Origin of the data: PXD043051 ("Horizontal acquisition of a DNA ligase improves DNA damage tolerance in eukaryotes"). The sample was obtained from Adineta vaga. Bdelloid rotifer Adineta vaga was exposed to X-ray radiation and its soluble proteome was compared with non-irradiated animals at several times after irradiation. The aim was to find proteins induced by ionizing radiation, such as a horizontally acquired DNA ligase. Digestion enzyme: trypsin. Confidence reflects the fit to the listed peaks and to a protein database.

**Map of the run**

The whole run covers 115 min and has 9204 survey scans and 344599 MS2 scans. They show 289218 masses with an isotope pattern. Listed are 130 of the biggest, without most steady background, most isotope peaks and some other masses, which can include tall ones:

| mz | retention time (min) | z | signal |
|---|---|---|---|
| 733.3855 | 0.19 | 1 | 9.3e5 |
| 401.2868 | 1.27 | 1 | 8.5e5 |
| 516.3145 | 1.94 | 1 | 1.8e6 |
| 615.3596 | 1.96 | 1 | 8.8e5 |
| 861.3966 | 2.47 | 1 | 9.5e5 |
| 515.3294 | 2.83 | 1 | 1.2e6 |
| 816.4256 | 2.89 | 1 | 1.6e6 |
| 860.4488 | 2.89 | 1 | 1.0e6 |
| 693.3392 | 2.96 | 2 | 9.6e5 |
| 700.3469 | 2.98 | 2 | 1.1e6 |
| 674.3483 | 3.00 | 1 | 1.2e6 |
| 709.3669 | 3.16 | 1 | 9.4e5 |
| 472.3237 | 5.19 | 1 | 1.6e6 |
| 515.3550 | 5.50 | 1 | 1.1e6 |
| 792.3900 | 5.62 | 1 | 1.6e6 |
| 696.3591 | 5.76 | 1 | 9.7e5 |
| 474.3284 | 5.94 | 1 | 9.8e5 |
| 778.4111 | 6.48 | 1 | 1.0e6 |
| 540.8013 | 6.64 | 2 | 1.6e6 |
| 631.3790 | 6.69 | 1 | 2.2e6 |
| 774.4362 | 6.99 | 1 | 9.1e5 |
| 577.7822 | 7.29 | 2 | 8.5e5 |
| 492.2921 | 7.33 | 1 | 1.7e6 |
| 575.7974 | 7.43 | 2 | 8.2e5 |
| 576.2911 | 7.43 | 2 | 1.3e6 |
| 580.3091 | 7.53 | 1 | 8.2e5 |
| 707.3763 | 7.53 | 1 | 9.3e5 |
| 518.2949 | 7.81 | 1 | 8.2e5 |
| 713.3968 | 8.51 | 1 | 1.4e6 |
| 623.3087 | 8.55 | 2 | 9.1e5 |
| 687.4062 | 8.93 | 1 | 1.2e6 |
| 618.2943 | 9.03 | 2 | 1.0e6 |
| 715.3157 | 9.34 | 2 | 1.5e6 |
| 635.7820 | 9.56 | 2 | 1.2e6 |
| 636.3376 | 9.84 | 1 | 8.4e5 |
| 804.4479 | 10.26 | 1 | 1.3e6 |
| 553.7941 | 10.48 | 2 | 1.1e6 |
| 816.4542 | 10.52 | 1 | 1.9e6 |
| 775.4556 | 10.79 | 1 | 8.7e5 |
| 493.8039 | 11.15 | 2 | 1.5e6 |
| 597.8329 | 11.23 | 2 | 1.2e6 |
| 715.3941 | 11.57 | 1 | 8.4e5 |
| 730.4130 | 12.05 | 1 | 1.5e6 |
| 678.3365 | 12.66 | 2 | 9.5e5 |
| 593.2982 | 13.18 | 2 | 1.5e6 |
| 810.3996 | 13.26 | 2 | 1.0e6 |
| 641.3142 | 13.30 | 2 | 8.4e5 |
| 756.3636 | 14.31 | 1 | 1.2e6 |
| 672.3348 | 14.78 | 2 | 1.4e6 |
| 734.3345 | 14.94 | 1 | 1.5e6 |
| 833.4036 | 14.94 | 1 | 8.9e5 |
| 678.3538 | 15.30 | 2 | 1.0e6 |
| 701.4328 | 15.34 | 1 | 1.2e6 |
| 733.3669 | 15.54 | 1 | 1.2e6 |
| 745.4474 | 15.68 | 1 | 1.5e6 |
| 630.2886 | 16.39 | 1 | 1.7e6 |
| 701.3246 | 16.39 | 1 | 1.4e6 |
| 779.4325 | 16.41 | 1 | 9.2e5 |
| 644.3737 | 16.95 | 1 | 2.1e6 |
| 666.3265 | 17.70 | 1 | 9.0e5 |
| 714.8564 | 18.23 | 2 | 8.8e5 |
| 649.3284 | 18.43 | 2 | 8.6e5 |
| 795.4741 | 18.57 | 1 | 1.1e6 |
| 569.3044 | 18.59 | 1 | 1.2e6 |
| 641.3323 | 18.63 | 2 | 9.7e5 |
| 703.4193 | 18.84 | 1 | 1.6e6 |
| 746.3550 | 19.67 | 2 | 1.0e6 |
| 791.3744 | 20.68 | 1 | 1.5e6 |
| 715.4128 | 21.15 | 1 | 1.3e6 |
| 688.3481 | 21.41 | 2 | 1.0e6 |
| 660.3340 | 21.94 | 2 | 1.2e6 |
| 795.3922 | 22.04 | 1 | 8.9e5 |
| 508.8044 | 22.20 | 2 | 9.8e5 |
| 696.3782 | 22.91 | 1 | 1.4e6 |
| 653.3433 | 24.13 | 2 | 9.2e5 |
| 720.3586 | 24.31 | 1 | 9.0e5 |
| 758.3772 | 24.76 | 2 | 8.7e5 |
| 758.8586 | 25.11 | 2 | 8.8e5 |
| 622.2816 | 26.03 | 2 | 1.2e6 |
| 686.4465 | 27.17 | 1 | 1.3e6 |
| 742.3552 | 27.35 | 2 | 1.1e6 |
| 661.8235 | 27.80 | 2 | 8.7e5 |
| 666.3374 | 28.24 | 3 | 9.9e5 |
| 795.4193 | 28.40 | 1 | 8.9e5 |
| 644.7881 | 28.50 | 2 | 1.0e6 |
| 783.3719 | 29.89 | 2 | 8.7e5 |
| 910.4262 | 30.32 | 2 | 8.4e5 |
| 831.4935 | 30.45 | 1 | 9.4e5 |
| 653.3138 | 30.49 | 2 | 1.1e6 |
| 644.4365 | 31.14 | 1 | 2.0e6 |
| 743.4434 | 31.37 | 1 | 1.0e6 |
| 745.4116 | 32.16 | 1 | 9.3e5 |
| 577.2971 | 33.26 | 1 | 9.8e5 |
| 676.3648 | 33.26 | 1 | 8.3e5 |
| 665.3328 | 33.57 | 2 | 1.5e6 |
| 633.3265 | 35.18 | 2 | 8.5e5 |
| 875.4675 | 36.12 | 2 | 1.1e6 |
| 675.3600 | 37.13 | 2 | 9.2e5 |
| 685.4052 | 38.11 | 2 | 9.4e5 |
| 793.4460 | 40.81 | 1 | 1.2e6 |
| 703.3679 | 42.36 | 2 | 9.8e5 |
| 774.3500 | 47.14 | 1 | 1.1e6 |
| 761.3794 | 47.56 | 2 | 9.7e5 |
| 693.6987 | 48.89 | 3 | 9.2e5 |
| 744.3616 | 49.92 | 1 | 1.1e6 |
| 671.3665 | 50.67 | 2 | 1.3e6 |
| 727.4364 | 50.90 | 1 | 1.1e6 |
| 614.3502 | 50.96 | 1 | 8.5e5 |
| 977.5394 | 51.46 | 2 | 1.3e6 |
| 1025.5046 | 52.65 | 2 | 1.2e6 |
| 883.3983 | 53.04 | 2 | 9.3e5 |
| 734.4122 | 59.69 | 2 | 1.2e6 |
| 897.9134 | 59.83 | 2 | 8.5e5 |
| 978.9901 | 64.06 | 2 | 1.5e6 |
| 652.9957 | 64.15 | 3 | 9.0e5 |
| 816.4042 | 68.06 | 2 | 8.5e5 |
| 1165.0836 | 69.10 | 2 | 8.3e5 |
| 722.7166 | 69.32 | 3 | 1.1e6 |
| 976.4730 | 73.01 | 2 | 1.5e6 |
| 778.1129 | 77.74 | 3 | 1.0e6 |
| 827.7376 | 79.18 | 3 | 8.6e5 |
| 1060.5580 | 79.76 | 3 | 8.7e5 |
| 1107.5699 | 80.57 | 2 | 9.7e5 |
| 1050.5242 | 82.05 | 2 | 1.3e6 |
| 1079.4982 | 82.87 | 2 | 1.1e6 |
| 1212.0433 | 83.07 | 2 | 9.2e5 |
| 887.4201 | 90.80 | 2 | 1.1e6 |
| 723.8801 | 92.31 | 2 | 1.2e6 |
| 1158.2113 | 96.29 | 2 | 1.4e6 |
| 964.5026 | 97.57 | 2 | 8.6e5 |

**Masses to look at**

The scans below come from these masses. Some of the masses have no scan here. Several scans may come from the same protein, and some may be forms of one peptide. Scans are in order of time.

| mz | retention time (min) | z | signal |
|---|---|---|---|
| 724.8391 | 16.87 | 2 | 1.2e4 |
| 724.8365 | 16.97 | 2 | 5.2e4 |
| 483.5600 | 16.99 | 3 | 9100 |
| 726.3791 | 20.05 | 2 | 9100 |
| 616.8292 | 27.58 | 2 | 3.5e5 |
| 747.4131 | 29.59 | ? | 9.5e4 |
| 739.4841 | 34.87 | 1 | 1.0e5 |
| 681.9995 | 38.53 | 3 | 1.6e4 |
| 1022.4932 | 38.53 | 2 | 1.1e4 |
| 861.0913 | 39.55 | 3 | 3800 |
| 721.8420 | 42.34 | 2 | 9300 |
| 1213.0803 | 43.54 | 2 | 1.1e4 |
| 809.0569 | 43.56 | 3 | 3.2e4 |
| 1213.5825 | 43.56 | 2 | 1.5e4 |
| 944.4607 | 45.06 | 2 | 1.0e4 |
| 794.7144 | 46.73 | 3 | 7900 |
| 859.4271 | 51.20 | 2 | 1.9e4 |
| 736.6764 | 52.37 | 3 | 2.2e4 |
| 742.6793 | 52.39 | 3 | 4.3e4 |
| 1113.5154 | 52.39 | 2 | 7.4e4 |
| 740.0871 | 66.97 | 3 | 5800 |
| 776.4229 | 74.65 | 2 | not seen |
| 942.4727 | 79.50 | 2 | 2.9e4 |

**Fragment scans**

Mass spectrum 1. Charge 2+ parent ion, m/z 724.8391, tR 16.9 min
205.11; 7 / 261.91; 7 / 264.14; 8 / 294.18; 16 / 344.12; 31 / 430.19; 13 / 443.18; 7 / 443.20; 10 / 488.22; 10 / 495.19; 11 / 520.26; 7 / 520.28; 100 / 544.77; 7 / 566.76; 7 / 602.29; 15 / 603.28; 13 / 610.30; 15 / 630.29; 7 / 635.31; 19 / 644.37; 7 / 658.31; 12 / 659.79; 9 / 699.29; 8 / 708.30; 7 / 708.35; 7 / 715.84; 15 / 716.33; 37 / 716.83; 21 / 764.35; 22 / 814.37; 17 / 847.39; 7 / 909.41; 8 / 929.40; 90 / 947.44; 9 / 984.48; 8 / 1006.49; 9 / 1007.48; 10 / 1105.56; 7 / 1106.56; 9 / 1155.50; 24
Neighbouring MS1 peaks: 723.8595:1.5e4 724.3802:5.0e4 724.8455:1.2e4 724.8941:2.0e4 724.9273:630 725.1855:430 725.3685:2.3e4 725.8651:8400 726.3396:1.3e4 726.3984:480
Peak assignments: -
Best candidate: not identified

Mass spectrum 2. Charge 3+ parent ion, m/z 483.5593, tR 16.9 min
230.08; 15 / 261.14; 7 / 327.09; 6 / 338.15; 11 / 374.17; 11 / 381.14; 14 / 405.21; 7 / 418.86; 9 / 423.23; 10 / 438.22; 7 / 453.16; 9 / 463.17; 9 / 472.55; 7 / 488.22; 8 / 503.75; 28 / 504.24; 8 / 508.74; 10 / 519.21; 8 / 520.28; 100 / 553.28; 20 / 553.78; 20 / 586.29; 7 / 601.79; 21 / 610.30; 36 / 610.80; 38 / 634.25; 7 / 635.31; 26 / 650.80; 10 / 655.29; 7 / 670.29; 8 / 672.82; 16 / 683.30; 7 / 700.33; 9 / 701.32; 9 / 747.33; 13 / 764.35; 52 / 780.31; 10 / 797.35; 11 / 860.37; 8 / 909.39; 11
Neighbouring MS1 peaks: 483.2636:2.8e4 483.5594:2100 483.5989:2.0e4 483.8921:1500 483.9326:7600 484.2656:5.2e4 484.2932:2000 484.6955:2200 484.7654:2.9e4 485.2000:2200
Peak assignments: -
Best candidate: unassigned

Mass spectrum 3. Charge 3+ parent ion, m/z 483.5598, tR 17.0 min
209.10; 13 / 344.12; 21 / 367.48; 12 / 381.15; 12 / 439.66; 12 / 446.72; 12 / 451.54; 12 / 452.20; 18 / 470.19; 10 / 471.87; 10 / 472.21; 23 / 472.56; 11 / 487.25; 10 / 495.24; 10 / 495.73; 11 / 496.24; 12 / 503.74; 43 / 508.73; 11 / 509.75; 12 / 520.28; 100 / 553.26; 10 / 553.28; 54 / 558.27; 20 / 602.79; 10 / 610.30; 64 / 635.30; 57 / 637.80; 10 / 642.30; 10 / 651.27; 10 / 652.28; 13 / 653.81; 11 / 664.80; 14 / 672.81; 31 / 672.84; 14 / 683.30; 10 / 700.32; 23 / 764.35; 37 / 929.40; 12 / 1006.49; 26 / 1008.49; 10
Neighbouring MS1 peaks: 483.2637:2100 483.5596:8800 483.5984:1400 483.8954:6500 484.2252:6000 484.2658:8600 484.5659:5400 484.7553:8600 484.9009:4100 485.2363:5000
Peak assignments: -
Best candidate: unassigned

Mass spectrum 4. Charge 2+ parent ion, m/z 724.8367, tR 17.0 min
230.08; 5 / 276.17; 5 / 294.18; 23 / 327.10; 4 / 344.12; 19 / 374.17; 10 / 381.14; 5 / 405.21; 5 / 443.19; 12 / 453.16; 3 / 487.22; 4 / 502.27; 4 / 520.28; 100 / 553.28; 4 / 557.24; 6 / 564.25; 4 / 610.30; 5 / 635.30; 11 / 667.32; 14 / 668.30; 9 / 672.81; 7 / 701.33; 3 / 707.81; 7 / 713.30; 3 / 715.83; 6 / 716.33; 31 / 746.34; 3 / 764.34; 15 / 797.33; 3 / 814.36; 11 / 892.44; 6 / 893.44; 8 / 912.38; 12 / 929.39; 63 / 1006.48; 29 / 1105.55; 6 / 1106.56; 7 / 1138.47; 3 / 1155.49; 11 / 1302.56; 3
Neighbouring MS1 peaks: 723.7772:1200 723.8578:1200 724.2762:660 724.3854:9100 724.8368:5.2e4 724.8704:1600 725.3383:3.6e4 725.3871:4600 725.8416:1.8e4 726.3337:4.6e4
Peak assignments: -
Best candidate: unknown

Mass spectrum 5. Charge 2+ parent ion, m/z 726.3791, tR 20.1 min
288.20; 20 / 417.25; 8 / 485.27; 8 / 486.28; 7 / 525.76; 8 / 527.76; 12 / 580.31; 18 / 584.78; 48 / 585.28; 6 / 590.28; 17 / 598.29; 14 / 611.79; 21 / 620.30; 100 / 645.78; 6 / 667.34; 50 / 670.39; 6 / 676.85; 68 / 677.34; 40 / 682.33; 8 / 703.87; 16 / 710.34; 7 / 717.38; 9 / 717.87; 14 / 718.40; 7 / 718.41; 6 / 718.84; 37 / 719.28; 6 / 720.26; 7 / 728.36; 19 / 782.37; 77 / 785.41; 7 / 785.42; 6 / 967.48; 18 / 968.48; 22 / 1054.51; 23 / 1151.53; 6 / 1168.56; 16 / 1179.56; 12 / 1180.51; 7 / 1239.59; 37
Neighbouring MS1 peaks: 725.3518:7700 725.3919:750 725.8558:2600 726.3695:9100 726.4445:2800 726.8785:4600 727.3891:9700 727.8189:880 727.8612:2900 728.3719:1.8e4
Peak assignments: 288.20 -> y2, 417.25 -> y3, 485.27 -> b5, 527.76 -> y8^2+, 580.31 -> y4, 584.78 -> y9^2+, 611.79 -> y10-NH3^2+, 620.30 -> y10^2+, 667.34 -> y5, 670.39 -> b6, 676.85 -> y11^2+, 717.38 -> parent-H2O^2+, 717.87 -> parent-NH3^2+, 782.37 -> y6, 785.42 -> b7, 967.48 -> y7, 968.48 -> y7 M+1, 1054.51 -> y8, 1151.53 -> y9-NH3, 1168.56 -> y9, 1239.59 -> y10
Best candidate: VIANSK(+57.02)DSYELR (prob. 0.90)
Protein: Large ribosomal subunit protein eL22 (QVE165_LOCUS466, A0A813N3A0, Adineta steineri)

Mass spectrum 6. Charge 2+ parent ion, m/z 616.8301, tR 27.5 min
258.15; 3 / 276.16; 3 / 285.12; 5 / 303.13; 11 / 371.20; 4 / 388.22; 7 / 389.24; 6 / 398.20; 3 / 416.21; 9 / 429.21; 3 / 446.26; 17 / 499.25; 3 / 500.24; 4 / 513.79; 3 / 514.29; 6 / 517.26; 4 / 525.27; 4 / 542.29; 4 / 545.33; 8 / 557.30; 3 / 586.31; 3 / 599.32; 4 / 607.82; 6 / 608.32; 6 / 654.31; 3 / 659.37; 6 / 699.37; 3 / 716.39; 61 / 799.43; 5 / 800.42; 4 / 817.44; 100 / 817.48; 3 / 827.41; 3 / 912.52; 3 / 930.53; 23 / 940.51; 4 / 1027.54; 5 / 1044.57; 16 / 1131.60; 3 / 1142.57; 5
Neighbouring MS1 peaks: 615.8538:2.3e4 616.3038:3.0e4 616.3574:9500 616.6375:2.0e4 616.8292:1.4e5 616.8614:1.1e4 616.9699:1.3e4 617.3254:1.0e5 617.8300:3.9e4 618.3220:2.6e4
Peak assignments: 258.15 -> y2-H2O, 276.16 -> y2, 285.12 -> b3-H2O, 303.13 -> b3, 388.22 -> a4, 398.20 -> b4-H2O, 416.21 -> b4, 446.26 -> y4, 499.25 -> b5-H2O, 513.79 -> y10-H2O^2+, 517.26 -> b5, 545.33 -> y5, 557.30 -> y11-H2O^2+, 607.82 -> parent-H2O^2+, 608.32 -> parent-NH3^2+, 659.37 -> y6, 699.37 -> y7-NH3, 716.39 -> y7, 799.43 -> y8-H2O, 800.42 -> y8-NH3, 817.44 -> y8, 912.52 -> y9-H2O, 930.53 -> y9, 1027.54 -> y10-NH3, 1044.57 -> y10, 1131.60 -> y11
Best candidate: TSNLTGNVAVEK (prob. 0.99)
Protein: Large ribosomal subunit protein eL22 (QVE165_LOCUS466, A0A813N3A0, Adineta steineri)

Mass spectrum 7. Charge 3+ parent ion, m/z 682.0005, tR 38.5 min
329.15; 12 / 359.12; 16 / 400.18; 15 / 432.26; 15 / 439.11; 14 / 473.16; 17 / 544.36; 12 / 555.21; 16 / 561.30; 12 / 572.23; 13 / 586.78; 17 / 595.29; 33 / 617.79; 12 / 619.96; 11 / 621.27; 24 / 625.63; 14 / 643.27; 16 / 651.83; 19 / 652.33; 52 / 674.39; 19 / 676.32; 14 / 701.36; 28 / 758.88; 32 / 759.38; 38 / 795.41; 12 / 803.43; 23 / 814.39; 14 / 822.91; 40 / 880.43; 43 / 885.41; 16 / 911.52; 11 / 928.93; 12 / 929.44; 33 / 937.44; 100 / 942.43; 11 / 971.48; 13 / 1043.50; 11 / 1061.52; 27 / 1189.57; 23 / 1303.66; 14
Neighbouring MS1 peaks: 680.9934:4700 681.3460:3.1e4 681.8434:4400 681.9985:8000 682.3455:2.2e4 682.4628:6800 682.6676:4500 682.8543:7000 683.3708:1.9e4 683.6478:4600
Peak assignments: 329.15 -> int(VND), 359.12 -> int(DQD), 400.18 -> b4, 432.26 -> y3, 473.16 -> int(NDQD), 561.30 -> y4, 586.78 -> y9-NH3^2+, 595.29 -> y9^2+, 643.27 -> b6, 651.83 -> y10^2+, 674.39 -> y5, 676.32 -> parent-NH3^3+, 701.36 -> y11^2+, 758.88 -> y12^2+, 759.38 -> y12^2+ M+1, 803.43 -> y6, 814.39 -> y13-NH3^2+, 822.91 -> y13^2+, 880.43 -> y14^2+, 928.93 -> y15-NH3^2+, 937.44 -> y15^2+, 1043.50 -> y8-H2O, 1061.52 -> y8, 1189.57 -> y9
Best candidate: AVNDQDVIQEEELEEKR (prob. 0.99)
Protein: AP complex mu/sigma subunit domain-containing protein (IZO911_LOCUS39494, A0A815LB41, Adineta steineri)

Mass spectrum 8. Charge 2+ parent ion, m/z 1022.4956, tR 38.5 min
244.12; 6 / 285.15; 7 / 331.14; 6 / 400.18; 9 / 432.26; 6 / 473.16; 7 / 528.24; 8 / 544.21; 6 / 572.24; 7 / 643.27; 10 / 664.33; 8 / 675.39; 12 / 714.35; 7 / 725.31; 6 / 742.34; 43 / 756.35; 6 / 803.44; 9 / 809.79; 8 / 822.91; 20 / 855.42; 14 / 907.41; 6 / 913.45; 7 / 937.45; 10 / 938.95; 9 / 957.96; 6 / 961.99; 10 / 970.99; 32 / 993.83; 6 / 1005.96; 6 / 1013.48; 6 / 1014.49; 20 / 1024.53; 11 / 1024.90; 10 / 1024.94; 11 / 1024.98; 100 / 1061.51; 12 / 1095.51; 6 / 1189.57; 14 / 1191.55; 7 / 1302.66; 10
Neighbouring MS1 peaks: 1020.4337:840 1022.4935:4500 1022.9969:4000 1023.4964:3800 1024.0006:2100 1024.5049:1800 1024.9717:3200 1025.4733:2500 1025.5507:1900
The same neutral mass as scan 7, at another charge and at about the same time. The peaks in common include scan 7's b4, b6, y3, y6, y8, y9, y13^2+ and y15^2+.
Peak assignments: 285.15 -> b3, 400.18 -> b4, 432.26 -> y3, 473.16 -> int(NDQD), 528.24 -> b5, 643.27 -> b6, 725.31 -> b7-NH3, 742.34 -> b7, 803.44 -> y6, 822.91 -> y13^2+, 855.42 -> b8, 937.45 -> y15^2+, 1013.48 -> parent-H2O^2+, 1061.51 -> y8, 1095.51 -> b10-NH3, 1189.57 -> y9, 1302.66 -> y10
Best candidate: AVNDQDVIQEEELEEKR (prob. 0.99)
Protein: AP complex mu/sigma subunit domain-containing protein (IZO911_LOCUS39494, A0A815LB41, Adineta steineri)

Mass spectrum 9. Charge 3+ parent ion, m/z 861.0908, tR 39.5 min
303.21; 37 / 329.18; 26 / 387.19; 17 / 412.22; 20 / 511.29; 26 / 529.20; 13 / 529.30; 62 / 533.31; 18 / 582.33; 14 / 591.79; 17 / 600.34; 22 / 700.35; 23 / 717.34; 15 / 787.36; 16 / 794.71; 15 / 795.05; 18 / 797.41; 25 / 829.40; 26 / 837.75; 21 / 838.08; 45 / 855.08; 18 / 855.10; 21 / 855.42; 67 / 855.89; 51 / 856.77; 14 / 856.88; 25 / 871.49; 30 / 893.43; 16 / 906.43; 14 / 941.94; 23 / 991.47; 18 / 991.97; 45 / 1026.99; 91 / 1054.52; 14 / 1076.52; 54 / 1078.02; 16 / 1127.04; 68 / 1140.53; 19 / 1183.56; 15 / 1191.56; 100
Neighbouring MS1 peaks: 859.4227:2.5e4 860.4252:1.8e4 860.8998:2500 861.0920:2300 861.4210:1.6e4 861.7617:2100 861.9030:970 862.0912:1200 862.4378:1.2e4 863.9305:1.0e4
Peak assignments: 303.21 -> y2, 329.18 -> b3, 412.22 -> b4-H2O, 511.29 -> b5-H2O, 529.20 -> int(HDFE), 529.30 -> b5, 533.31 -> y4, 582.33 -> b6-H2O, 591.79 -> y9^2+, 600.34 -> b6, 700.35 -> b13^2+, 787.36 -> y12^2+, 797.41 -> y6, 855.08 -> parent-H2O^3+, 855.42 -> parent-NH3^3+, 855.89 -> y13^2+, 871.49 -> b9, 991.47 -> y16^2+, 1026.99 -> y17^2+, 1054.52 -> y8, 1076.52 -> y18^2+, 1127.04 -> y19^2+, 1191.56 -> y20^2+
Best candidate: AKETVATAVHDFEQEQTYTEKR (prob. 0.99)
Protein: DJ-1/PfpI domain-containing protein (EDS130_LOCUS36144, A0A815U454, Adineta ricciae)

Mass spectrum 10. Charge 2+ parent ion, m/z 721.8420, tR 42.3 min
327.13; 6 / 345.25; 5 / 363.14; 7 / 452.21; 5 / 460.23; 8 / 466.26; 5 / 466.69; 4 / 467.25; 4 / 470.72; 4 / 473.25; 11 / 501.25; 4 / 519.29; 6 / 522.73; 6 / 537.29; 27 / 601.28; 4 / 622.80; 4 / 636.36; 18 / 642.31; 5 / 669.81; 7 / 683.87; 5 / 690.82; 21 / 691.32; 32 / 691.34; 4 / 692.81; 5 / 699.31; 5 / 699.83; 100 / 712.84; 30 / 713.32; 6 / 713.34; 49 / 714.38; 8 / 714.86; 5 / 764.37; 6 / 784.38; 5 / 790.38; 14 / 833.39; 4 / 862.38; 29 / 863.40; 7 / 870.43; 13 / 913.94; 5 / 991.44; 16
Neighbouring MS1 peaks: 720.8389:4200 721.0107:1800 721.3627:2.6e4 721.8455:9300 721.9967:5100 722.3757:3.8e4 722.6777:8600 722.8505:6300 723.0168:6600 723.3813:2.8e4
Peak assignments: -
Best candidate: no reliable match

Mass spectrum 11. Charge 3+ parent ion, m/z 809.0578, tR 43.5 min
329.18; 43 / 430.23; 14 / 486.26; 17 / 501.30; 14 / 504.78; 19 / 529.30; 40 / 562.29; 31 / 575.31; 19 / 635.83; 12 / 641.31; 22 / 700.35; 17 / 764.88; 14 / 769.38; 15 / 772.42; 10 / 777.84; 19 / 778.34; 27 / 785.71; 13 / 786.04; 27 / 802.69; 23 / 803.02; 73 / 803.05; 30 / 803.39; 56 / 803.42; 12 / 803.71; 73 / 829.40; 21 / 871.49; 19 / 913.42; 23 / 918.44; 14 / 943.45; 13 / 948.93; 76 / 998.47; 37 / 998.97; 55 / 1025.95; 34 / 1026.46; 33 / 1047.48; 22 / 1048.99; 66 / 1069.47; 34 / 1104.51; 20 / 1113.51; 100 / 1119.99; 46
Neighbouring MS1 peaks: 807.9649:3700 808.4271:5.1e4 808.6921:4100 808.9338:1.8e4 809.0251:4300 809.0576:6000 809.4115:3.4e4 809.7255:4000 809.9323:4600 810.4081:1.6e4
Against scan 9, this peptide measures about 156.10 Da lighter. The peaks in common include scan 9's b3, b5, b9 and b13^2+. Moved by the same mass, divided by the ion's charge: scan 9's y6 to 641.31 (y5 here), y13^2+ to 777.84 (y12^2+ here), y16^2+ to 913.42 (y15^2+ here), y17^2+ to 948.93 (y16^2+ here), y18^2+ to 998.47 (y17^2+ here).
Peak assignments: 329.18 -> b3, 430.23 -> b4, 504.78 -> b10^2+, 529.30 -> b5, 562.29 -> b11^2+, 635.83 -> b12^2+, 641.31 -> y5, 700.35 -> b13^2+, 769.38 -> y6, 772.42 -> b8, 777.84 -> y12^2+, 778.34 -> y12^2+ M+1, 803.05 -> parent-H2O^3+, 803.39 -> parent-NH3^3+, 871.49 -> b9, 913.42 -> y15^2+, 943.45 -> b17^2+, 948.93 -> y16^2+, 998.47 -> y17^2+, 998.97 -> y17^2+ M+1, 1026.46 -> y8, 1048.99 -> y18^2+, 1104.51 -> y19-H2O^2+, 1113.51 -> y19^2+
Best candidate: AKETVATAVHDFEQEQTYTEK (prob. 0.99)
Protein: DJ-1/PfpI domain-containing protein (EDS130_LOCUS36144, A0A815U454, Adineta ricciae)

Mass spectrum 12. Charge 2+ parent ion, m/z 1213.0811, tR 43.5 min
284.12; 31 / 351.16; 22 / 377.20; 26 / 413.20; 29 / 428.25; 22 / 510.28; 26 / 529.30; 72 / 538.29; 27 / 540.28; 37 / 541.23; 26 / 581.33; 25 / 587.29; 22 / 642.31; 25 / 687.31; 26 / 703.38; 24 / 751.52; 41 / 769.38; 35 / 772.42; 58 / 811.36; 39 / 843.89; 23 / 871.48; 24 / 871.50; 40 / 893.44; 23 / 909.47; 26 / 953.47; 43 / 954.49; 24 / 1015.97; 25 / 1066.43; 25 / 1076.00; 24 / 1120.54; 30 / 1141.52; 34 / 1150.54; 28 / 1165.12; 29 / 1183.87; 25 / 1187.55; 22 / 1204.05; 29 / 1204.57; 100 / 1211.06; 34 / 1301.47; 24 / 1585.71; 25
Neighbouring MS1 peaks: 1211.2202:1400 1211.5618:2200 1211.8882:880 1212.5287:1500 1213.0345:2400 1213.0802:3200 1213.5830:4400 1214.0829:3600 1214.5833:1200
The same neutral mass as scan 11, at another charge and at about the same time. Shared peaks include scan 11's b5, b8, b9 and y6.
Peak assignments: 377.20 -> y3, 413.20 -> b4-NH3, 529.30 -> b5, 769.38 -> y6, 772.42 -> b8, 871.50 -> b9, 1015.97 -> b18-H2O^2+, 1204.05 -> parent-H2O^2+, 1204.57 -> parent-NH3^2+
Best candidate: AKETVATAVHDFEQEQTYTEK (prob. 0.90)
Protein: DJ-1/PfpI domain-containing protein (EDS130_LOCUS36144, A0A815U454, Adineta ricciae)

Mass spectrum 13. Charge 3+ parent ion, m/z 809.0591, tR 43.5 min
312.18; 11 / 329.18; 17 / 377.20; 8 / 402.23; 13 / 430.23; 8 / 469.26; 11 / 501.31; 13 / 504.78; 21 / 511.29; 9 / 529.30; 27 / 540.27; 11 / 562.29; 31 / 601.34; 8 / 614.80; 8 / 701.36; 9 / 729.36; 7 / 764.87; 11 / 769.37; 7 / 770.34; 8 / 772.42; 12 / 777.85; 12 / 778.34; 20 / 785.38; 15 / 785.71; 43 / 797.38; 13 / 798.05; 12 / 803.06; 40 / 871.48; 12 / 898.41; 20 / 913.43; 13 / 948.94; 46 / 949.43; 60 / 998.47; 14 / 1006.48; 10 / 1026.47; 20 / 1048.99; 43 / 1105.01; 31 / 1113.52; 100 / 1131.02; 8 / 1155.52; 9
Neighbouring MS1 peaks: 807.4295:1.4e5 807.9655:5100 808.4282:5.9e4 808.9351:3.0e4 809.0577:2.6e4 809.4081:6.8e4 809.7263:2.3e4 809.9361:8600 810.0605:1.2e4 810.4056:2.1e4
Same precursor as scan 11 and at about the same time. Shared peaks include scan 11's y6, y8, y12^2+, y15^2+, y16^2+, y17^2+, y18^2+ and y19^2+.
Peak assignments: 329.18 -> b3, 377.20 -> y3, 402.23 -> a4, 430.23 -> b4, 501.31 -> a5, 504.78 -> b10^2+, 511.29 -> b5-H2O, 529.30 -> b5, 540.27 -> y4, 562.29 -> b11^2+, 769.37 -> y6, 772.42 -> b8, 777.85 -> y12^2+, 778.34 -> y12^2+ M+1, 785.38 -> y20^3+, 803.06 -> parent-H2O^3+, 871.48 -> b9, 898.41 -> y7, 913.43 -> y15^2+, 948.94 -> y16^2+, 949.43 -> y16^2+ M+1, 998.47 -> y17^2+, 1026.47 -> y8, 1048.99 -> y18^2+, 1105.01 -> y19-NH3^2+, 1113.52 -> y19^2+, 1131.02 -> b20-H2O^2+, 1155.52 -> y9
Best candidate: AKETVATAVHDFEQEQTYTEK (prob. 0.99)
Protein: DJ-1/PfpI domain-containing protein (EDS130_LOCUS36144, A0A815U454, Adineta ricciae)

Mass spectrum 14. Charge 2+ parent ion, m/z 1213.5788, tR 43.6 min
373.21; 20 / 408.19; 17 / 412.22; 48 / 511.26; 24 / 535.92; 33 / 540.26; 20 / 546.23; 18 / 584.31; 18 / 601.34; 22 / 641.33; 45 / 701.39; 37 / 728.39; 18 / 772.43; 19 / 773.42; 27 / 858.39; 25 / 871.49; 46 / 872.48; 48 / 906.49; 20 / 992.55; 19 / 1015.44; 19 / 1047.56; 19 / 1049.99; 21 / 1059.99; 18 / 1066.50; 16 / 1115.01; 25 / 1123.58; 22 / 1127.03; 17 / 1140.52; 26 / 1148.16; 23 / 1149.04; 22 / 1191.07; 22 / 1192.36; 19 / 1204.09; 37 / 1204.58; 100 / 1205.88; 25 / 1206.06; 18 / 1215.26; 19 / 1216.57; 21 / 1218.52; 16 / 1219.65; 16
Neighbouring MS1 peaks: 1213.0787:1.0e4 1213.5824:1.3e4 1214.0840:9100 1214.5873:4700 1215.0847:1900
Peak assignments: -
Best candidate: no reliable match

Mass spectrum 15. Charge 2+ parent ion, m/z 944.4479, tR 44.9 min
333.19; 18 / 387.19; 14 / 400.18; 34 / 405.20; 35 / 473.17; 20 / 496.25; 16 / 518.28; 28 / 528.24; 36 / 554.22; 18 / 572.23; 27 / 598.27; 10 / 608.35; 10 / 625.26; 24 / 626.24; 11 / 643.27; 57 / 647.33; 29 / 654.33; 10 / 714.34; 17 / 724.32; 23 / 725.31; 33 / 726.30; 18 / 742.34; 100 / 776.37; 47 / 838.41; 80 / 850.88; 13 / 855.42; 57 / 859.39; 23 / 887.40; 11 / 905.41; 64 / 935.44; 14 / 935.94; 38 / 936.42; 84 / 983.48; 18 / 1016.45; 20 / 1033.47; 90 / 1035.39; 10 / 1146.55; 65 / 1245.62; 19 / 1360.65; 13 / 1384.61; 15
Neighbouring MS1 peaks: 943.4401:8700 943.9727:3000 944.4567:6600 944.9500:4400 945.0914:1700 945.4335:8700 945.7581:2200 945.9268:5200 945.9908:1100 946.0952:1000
Compared with scan 8, this peptide measures about 156.10 Da lighter. The peaks in common include scan 8's b4, b5, b6, b7 and b8. Shifted by that mass, divided by the ion's charge: that scan's y8 to 905.41 (y7 here), y9 to 1033.47 (y8 here), y10 to 1146.55 (y9 here), y15^2+ to 859.39 (y14^2+ here).
Peak assignments: 387.19 -> y3-H2O, 400.18 -> b4, 405.20 -> y3, 518.28 -> y4, 528.24 -> b5, 625.26 -> b6-H2O, 626.24 -> b6-NH3, 643.27 -> b6, 647.33 -> y5, 714.34 -> a7, 724.32 -> b7-H2O, 725.31 -> b7-NH3, 742.34 -> b7, 776.37 -> y6, 850.88 -> y14-NH3^2+, 855.42 -> b8, 859.39 -> y14^2+, 887.40 -> y7-H2O, 905.41 -> y7, 935.44 -> parent-H2O^2+, 935.94 -> parent-NH3^2+, 983.48 -> b9, 1016.45 -> y8-NH3, 1033.47 -> y8, 1146.55 -> y9, 1245.62 -> y10, 1360.65 -> y11
Best candidate: AVNDQDVIQEEELEEK (prob. 0.99)
Protein: AP complex mu/sigma subunit domain-containing protein (IZO911_LOCUS39494, A0A815LB41, Adineta steineri)

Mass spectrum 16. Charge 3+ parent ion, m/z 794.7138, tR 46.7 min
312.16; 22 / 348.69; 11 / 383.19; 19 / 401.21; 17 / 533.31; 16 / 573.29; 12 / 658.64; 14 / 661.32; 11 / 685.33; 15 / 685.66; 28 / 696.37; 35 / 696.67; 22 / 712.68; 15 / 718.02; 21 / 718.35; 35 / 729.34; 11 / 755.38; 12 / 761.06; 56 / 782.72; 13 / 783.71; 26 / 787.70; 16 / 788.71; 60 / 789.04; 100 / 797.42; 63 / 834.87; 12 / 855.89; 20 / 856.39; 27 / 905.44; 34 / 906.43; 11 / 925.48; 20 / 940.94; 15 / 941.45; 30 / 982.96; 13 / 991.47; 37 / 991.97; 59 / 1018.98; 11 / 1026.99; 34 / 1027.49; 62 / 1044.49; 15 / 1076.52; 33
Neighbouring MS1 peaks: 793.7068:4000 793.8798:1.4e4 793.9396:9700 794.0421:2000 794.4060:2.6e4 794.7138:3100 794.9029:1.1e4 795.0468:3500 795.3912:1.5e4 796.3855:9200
Compared with scan 9, the neutral mass is about 199.13 Da lighter. The peaks in common include scan 9's y4, y6, y13^2+, y16^2+, y17^2+ and y18^2+. Shifted by that mass: that scan's b6 to 401.21 (b4 here).
Peak assignments: 312.16 -> b3-H2O, 348.69 -> y5^2+, 383.19 -> b4-H2O, 401.21 -> b4, 533.31 -> y4, 573.29 -> b6, 696.37 -> y5, 718.02 -> y18^3+, 718.35 -> y18^3+ M+1, 729.34 -> b13^2+, 788.71 -> parent-H2O^3+, 789.04 -> parent-NH3^3+, 797.42 -> y6, 834.87 -> b15-H2O^2+, 855.89 -> y13^2+, 856.39 -> y13^2+ M+1, 905.44 -> y14^2+, 906.43 -> b9-H2O, 925.48 -> y7, 940.94 -> y15^2+, 941.45 -> y15^2+ M+1, 982.96 -> y16-NH3^2+, 991.47 -> y16^2+, 991.97 -> y16^2+ M+1, 1026.99 -> y17^2+, 1027.49 -> y17^2+ M+1, 1076.52 -> y18^2+
Best candidate: ETVATAVHDFEQEQTYTEKR (prob. 0.99)
Protein: DJ-1/PfpI domain-containing protein (EDS130_LOCUS36144, A0A815U454, Adineta ricciae)

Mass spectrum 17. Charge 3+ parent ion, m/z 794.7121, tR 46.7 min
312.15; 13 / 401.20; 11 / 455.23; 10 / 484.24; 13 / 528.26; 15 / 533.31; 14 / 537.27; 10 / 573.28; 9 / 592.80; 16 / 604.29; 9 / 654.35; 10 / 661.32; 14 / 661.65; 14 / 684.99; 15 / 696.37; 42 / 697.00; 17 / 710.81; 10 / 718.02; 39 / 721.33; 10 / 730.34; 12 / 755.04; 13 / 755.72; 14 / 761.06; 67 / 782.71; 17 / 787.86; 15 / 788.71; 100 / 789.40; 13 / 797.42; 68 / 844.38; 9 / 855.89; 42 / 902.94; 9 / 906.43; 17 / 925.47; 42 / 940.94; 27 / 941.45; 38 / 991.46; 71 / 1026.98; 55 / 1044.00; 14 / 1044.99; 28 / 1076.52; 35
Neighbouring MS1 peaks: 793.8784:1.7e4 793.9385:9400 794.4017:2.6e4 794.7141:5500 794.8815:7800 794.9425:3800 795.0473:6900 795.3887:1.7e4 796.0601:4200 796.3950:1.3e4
Same precursor as scan 16 and at about the same time. The peaks in common include that scan's y6, y7, y13^2+, y15^2+, y16^2+, y17^2+, y18^2+ and y18^3+.
Peak assignments: 312.15 -> b3-H2O, 401.20 -> b4, 484.24 -> b5-H2O, 533.31 -> y4, 573.28 -> b6, 654.35 -> b7-H2O, 684.99 -> y17^3+, 696.37 -> y5, 718.02 -> y18^3+, 721.33 -> y11-NH3^2+, 788.71 -> parent-H2O^3+, 797.42 -> y6, 855.89 -> y13^2+, 906.43 -> b9-H2O, 925.47 -> y7, 940.94 -> y15^2+, 941.45 -> y15^2+ M+1, 991.46 -> y16^2+, 1026.98 -> y17^2+, 1076.52 -> y18^2+
Best candidate: ETVATAVHDFEQEQTYTEKR (prob. 0.99)
Protein: DJ-1/PfpI domain-containing protein (EDS130_LOCUS36144, A0A815U454, Adineta ricciae)

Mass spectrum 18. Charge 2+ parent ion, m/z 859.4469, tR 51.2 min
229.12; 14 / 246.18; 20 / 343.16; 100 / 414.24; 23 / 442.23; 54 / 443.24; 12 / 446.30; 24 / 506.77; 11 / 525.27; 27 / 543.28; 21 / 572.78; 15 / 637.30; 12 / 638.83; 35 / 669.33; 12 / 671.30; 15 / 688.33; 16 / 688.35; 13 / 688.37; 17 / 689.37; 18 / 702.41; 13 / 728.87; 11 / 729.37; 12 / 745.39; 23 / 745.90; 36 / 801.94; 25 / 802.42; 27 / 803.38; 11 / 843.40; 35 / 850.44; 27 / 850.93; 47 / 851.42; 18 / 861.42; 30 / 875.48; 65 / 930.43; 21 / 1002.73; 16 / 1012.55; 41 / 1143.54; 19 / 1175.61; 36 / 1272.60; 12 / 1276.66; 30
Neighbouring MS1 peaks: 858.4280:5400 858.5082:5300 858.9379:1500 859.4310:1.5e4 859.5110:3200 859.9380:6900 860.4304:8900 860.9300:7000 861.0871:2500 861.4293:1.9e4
Peak assignments: -
Best candidate: unknown

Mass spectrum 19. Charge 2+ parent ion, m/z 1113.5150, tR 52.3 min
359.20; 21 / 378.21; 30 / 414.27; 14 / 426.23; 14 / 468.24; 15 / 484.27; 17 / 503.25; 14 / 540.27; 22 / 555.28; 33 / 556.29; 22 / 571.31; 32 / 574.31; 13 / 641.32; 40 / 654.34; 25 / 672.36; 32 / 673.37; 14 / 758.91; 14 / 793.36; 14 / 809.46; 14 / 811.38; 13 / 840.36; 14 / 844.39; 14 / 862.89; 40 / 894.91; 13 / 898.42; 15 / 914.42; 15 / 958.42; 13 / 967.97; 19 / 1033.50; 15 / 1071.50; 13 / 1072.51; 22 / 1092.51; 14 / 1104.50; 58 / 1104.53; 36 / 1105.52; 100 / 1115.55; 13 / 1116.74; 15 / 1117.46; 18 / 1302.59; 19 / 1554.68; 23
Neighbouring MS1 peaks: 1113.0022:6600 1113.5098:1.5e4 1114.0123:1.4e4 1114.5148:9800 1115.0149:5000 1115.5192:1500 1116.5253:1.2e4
Compared with scan 17, the neutral mass is about 156.10 Da lighter. Moved by the same mass, divided by the ion's charge: that scan's y5 to 540.27 (y4 here), y6 to 641.32 (y5 here), y15^2+ to 862.89 (y14^2+ here).
Peak assignments: 359.20 -> y3-H2O, 540.27 -> y4, 555.28 -> b6-H2O, 641.32 -> y5, 654.34 -> b7-H2O, 672.36 -> b7, 793.36 -> b14^2+, 862.89 -> y14^2+, 898.42 -> y7, 1071.50 -> b10, 1104.50 -> parent-H2O^2+, 1302.59 -> y10, 1554.68 -> y12
Best candidate: ETVATAVHDFEQEQTYTEK (prob. 0.90)
Protein: DJ-1/PfpI domain-containing protein (EDS130_LOCUS36144, A0A815U454, Adineta ricciae)

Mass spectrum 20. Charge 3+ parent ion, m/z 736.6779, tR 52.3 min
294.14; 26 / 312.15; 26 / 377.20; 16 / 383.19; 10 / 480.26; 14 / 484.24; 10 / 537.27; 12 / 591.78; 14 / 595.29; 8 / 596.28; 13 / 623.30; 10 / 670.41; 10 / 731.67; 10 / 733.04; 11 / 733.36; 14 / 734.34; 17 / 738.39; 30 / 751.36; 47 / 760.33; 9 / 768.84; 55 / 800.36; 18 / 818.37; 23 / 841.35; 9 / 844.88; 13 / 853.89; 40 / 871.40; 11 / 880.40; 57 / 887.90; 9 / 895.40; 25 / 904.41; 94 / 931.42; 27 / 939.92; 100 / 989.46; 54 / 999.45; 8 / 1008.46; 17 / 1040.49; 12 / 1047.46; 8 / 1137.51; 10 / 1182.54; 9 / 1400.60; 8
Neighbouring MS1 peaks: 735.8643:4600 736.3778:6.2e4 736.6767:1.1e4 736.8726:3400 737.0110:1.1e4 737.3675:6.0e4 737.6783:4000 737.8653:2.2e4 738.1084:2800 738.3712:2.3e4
Peak assignments: -
Best candidate: no confident match

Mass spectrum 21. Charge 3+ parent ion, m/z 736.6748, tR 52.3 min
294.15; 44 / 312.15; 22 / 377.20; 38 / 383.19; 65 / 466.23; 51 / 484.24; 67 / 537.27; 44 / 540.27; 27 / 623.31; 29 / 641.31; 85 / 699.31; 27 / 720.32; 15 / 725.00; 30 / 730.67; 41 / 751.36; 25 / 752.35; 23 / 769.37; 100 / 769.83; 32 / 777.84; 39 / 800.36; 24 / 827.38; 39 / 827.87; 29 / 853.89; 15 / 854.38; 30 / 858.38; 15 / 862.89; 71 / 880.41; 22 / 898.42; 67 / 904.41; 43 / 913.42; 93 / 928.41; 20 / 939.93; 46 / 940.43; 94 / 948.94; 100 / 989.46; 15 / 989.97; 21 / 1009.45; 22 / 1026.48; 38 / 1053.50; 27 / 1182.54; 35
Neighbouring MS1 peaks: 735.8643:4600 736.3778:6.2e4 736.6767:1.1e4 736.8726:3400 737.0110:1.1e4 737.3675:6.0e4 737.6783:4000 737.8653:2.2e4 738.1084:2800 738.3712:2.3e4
Compared with scan 19, this peptide measures about 18.01 Da lighter. The peaks in common include that scan's y4, y5, y7 and y14^2+. Shifted by that mass: scan 19's b10 to 1053.50.
Peak assignments: 312.15 -> b3-H2O, 377.20 -> y3, 383.19 -> b4-H2O, 466.23 -> b5-H2O, 484.24 -> b5, 537.27 -> b6-H2O, 540.27 -> y4, 623.31 -> y5-H2O, 641.31 -> y5, 720.32 -> b13^2+, 730.67 -> parent-H2O^3+, 751.36 -> y6-H2O, 752.35 -> y6-NH3, 769.37 -> y6, 777.84 -> y12^2+, 827.38 -> y13^2+, 853.89 -> y14-H2O^2+, 854.38 -> y14-NH3^2+, 862.89 -> y14^2+, 880.41 -> y7-H2O, 898.42 -> y7, 904.41 -> y15^2+, 939.93 -> y16^2+, 940.43 -> y16^2+ M+1, 989.46 -> y17^2+, 989.97 -> y17^2+ M+1, 1009.45 -> y8-NH3, 1026.48 -> y8, 1053.50 -> b10, 1182.54 -> b11
Best candidate: ETVAT(-18.01)AVHDFEQEQTYTEK (prob. 0.55) or ET(-18.01)VATAVHDFEQEQTYTEK (prob. 0.20) or E(-18.01)TVATAVHDFEQEQTYTEK (prob. 0.10)
Too few site-determining ions to place the modification firmly.
Protein: DJ-1/PfpI domain-containing protein (EDS130_LOCUS36144, A0A815U454, Adineta ricciae)

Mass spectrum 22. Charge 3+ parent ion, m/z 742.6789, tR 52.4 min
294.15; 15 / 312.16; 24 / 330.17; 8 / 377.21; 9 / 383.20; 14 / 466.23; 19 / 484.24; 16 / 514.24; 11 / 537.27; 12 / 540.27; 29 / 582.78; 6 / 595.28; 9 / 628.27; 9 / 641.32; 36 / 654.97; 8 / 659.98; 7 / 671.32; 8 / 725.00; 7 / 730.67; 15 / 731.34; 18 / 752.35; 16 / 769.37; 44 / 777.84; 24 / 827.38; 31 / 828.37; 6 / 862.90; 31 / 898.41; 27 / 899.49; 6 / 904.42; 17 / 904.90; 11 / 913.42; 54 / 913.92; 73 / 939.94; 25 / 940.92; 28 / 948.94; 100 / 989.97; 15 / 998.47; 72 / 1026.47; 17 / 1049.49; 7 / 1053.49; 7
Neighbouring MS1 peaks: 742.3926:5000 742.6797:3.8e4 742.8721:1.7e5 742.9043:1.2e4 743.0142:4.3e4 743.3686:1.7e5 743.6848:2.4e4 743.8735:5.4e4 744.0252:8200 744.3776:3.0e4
The same neutral mass as scan 19, at another charge and at about the same time. Recurring here: that scan's y4, y5, y7 and y14^2+.
Peak assignments: 312.16 -> b3-H2O, 330.17 -> b3, 377.21 -> y3, 383.20 -> b4-H2O, 484.24 -> b5-H2O, 540.27 -> y4, 641.32 -> y5, 752.35 -> y6-NH3, 769.37 -> y6, 777.84 -> y12^2+, 827.38 -> y13^2+, 862.90 -> y14^2+, 898.41 -> y7, 904.42 -> y15-H2O^2+, 904.90 -> y15-NH3^2+, 913.42 -> y15^2+, 913.92 -> y15^2+ M+1, 939.94 -> y16-H2O^2+, 948.94 -> y16^2+, 998.47 -> y17^2+, 1026.47 -> y8, 1053.49 -> b10-H2O
Best candidate: ETVATAVHDFEQEQTYTEK (prob. 0.99)
Protein: DJ-1/PfpI domain-containing protein (EDS130_LOCUS36144, A0A815U454, Adineta ricciae)

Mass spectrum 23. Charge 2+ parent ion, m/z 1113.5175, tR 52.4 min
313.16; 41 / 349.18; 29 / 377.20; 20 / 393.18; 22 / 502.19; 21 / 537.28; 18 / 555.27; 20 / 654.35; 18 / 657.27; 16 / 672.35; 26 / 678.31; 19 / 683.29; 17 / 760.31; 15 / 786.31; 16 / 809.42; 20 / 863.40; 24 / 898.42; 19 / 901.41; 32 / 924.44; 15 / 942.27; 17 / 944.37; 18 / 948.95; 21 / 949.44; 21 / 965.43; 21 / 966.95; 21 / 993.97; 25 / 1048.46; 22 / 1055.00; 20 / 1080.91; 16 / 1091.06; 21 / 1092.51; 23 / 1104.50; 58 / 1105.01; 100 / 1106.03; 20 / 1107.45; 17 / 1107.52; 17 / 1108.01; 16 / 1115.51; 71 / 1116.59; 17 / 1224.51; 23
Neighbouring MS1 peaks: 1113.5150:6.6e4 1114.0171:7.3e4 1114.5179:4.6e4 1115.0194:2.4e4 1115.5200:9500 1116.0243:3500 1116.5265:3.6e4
The same neutral mass as scan 22, in a different charge state and at about the same time. The peaks in common include that scan's y3, y7 and y16^2+.
Peak assignments: 377.20 -> y3, 555.27 -> b6-H2O, 654.35 -> b7-H2O, 672.35 -> b7, 809.42 -> b8, 898.42 -> y7, 924.44 -> b9, 948.95 -> y16^2+, 966.95 -> b17-H2O^2+, 1104.50 -> parent-H2O^2+, 1105.01 -> parent-NH3^2+
Best candidate: ETVATAVHDFEQEQTYTEK (prob. 0.90)
Protein: DJ-1/PfpI domain-containing protein (EDS130_LOCUS36144, A0A815U454, Adineta ricciae)

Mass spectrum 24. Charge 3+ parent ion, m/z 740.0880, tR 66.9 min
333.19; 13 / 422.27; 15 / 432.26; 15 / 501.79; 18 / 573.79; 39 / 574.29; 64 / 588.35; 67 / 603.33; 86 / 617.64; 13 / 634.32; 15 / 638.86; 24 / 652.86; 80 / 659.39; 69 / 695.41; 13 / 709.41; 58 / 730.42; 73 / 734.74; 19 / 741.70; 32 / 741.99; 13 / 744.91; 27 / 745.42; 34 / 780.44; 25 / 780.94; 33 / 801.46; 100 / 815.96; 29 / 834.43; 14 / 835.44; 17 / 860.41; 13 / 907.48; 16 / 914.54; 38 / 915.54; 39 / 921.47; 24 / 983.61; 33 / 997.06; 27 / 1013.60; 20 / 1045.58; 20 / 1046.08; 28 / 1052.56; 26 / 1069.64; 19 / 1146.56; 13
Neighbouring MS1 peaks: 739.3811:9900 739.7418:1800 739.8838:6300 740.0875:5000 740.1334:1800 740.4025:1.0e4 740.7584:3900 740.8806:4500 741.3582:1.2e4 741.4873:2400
Peak assignments: 333.19 -> y3, 432.26 -> y4, 588.35 -> y6, 603.33 -> b11^2+, 652.86 -> b12^2+, 659.39 -> y7, 709.41 -> b13^2+, 730.42 -> y8, 744.91 -> b14^2+, 745.42 -> b14^2+ M+1, 780.44 -> b15^2+, 780.94 -> b15^2+ M+1, 801.46 -> y9, 815.96 -> b16^2+, 907.48 -> b8, 914.54 -> y10, 915.54 -> y10 M+1, 997.06 -> y20^2+, 1013.60 -> y11, 1045.58 -> y21^2+, 1046.08 -> y21^2+ M+1
Best candidate: KPIASIC(+57.02)HGLQVLAAAGVVTGR (prob. 0.99)
Protein: DJ-1/PfpI domain-containing protein (EDS130_LOCUS36144, A0A815U454, Adineta ricciae)

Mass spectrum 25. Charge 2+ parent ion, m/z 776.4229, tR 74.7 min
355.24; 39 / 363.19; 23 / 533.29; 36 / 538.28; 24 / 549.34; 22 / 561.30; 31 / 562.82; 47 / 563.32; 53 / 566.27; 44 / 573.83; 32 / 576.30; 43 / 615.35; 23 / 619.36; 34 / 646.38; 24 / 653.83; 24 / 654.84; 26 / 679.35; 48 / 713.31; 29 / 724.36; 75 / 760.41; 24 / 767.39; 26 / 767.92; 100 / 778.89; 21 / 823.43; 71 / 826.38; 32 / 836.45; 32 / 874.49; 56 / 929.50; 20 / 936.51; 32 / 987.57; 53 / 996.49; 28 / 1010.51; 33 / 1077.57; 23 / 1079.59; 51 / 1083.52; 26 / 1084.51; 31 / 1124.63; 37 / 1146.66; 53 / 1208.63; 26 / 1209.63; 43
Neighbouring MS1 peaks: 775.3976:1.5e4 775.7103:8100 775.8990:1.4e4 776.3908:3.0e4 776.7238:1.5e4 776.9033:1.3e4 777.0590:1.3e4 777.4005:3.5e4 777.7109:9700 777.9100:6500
Peak assignments: -
Best candidate: none found
Part of the spectrum fits: LLQLSC(+57.02)FISQDVK [z=2] - 355.24 -> b3, 576.30 -> y5, 836.45 -> y7, 996.49 -> y8, 1083.52 -> y9

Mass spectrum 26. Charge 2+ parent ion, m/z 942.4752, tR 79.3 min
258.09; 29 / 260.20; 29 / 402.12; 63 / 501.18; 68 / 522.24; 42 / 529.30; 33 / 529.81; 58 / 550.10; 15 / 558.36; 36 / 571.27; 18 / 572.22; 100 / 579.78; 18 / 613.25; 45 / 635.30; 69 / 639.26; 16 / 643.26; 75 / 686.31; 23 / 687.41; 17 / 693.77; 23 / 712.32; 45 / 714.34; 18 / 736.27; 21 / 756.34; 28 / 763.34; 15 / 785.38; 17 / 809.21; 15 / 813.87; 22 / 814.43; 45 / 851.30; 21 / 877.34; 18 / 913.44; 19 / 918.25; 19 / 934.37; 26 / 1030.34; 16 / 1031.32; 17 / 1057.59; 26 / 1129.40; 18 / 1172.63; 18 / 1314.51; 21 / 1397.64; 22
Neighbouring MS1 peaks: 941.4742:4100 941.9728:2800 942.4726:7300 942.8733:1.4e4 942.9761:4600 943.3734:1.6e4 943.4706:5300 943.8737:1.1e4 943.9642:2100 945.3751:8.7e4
Peak assignments: -
Best candidate: unassigned

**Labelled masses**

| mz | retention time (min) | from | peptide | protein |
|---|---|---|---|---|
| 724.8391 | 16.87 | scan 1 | unlabelled | - |
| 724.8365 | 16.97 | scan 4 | unlabelled | - |
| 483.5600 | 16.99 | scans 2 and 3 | unlabelled | - |
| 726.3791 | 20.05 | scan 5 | VIANSK(+57.02)DSYELR | Large ribosomal subunit protein eL22 (A0A813N3A0) |
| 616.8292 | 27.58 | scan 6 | TSNLTGNVAVEK | Large ribosomal subunit protein eL22 (A0A813N3A0) |
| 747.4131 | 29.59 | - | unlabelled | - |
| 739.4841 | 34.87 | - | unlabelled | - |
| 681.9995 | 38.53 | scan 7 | AVNDQDVIQEEELEEKR | AP complex mu/sigma subunit domain-containing protein (A0A815LB41) |
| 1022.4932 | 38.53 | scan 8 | AVNDQDVIQEEELEEKR | AP complex mu/sigma subunit domain-containing protein (A0A815LB41) |
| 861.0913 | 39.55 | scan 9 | AKETVATAVHDFEQEQTYTEKR | DJ-1/PfpI domain-containing protein (A0A815U454) |
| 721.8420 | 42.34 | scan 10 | unlabelled | - |
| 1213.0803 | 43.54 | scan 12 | AKETVATAVHDFEQEQTYTEK | DJ-1/PfpI domain-containing protein (A0A815U454) |
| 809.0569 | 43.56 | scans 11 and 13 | AKETVATAVHDFEQEQTYTEK | DJ-1/PfpI domain-containing protein (A0A815U454) |
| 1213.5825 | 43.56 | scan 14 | unlabelled | - |
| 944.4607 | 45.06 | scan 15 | AVNDQDVIQEEELEEK | AP complex mu/sigma subunit domain-containing protein (A0A815LB41) |
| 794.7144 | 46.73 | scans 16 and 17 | ETVATAVHDFEQEQTYTEKR | DJ-1/PfpI domain-containing protein (A0A815U454) |
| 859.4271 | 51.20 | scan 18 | unlabelled | - |
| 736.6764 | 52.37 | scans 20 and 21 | ETVAT(-18.01)AVHDFEQEQTYTEK (site uncertain) | DJ-1/PfpI domain-containing protein (A0A815U454) |
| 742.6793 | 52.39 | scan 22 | ETVATAVHDFEQEQTYTEK | DJ-1/PfpI domain-containing protein (A0A815U454) |
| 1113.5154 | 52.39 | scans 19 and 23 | ETVATAVHDFEQEQTYTEK | DJ-1/PfpI domain-containing protein (A0A815U454) |
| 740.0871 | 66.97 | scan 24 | KPIASIC(+57.02)HGLQVLAAAGVVTGR | DJ-1/PfpI domain-containing protein (A0A815U454) |
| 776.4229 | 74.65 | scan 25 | unlabelled | - |
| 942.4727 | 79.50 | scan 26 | unlabelled | - |

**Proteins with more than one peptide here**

- Scans 5 and 6: 2 peptides of Large ribosomal subunit protein eL22 (QVE165_LOCUS466, A0A813N3A0, Adineta steineri). These scans cover residues 142-153 and 190-201 of its 216 residues.
- Scans 7, 8 and 15: 2 peptides of AP complex mu/sigma subunit domain-containing protein (IZO911_LOCUS39494, A0A815LB41, Adineta steineri). These scans cover residues 210-226 of its 235 residues.
- Scans 9, 11, 12, 13, 16, 17, 19, 21, 22, 23 and 24: 5 peptides of DJ-1/PfpI domain-containing protein (EDS130_LOCUS36144, A0A815U454, Adineta ricciae). These scans cover residues 42-63 and 113-134 of its 193 residues.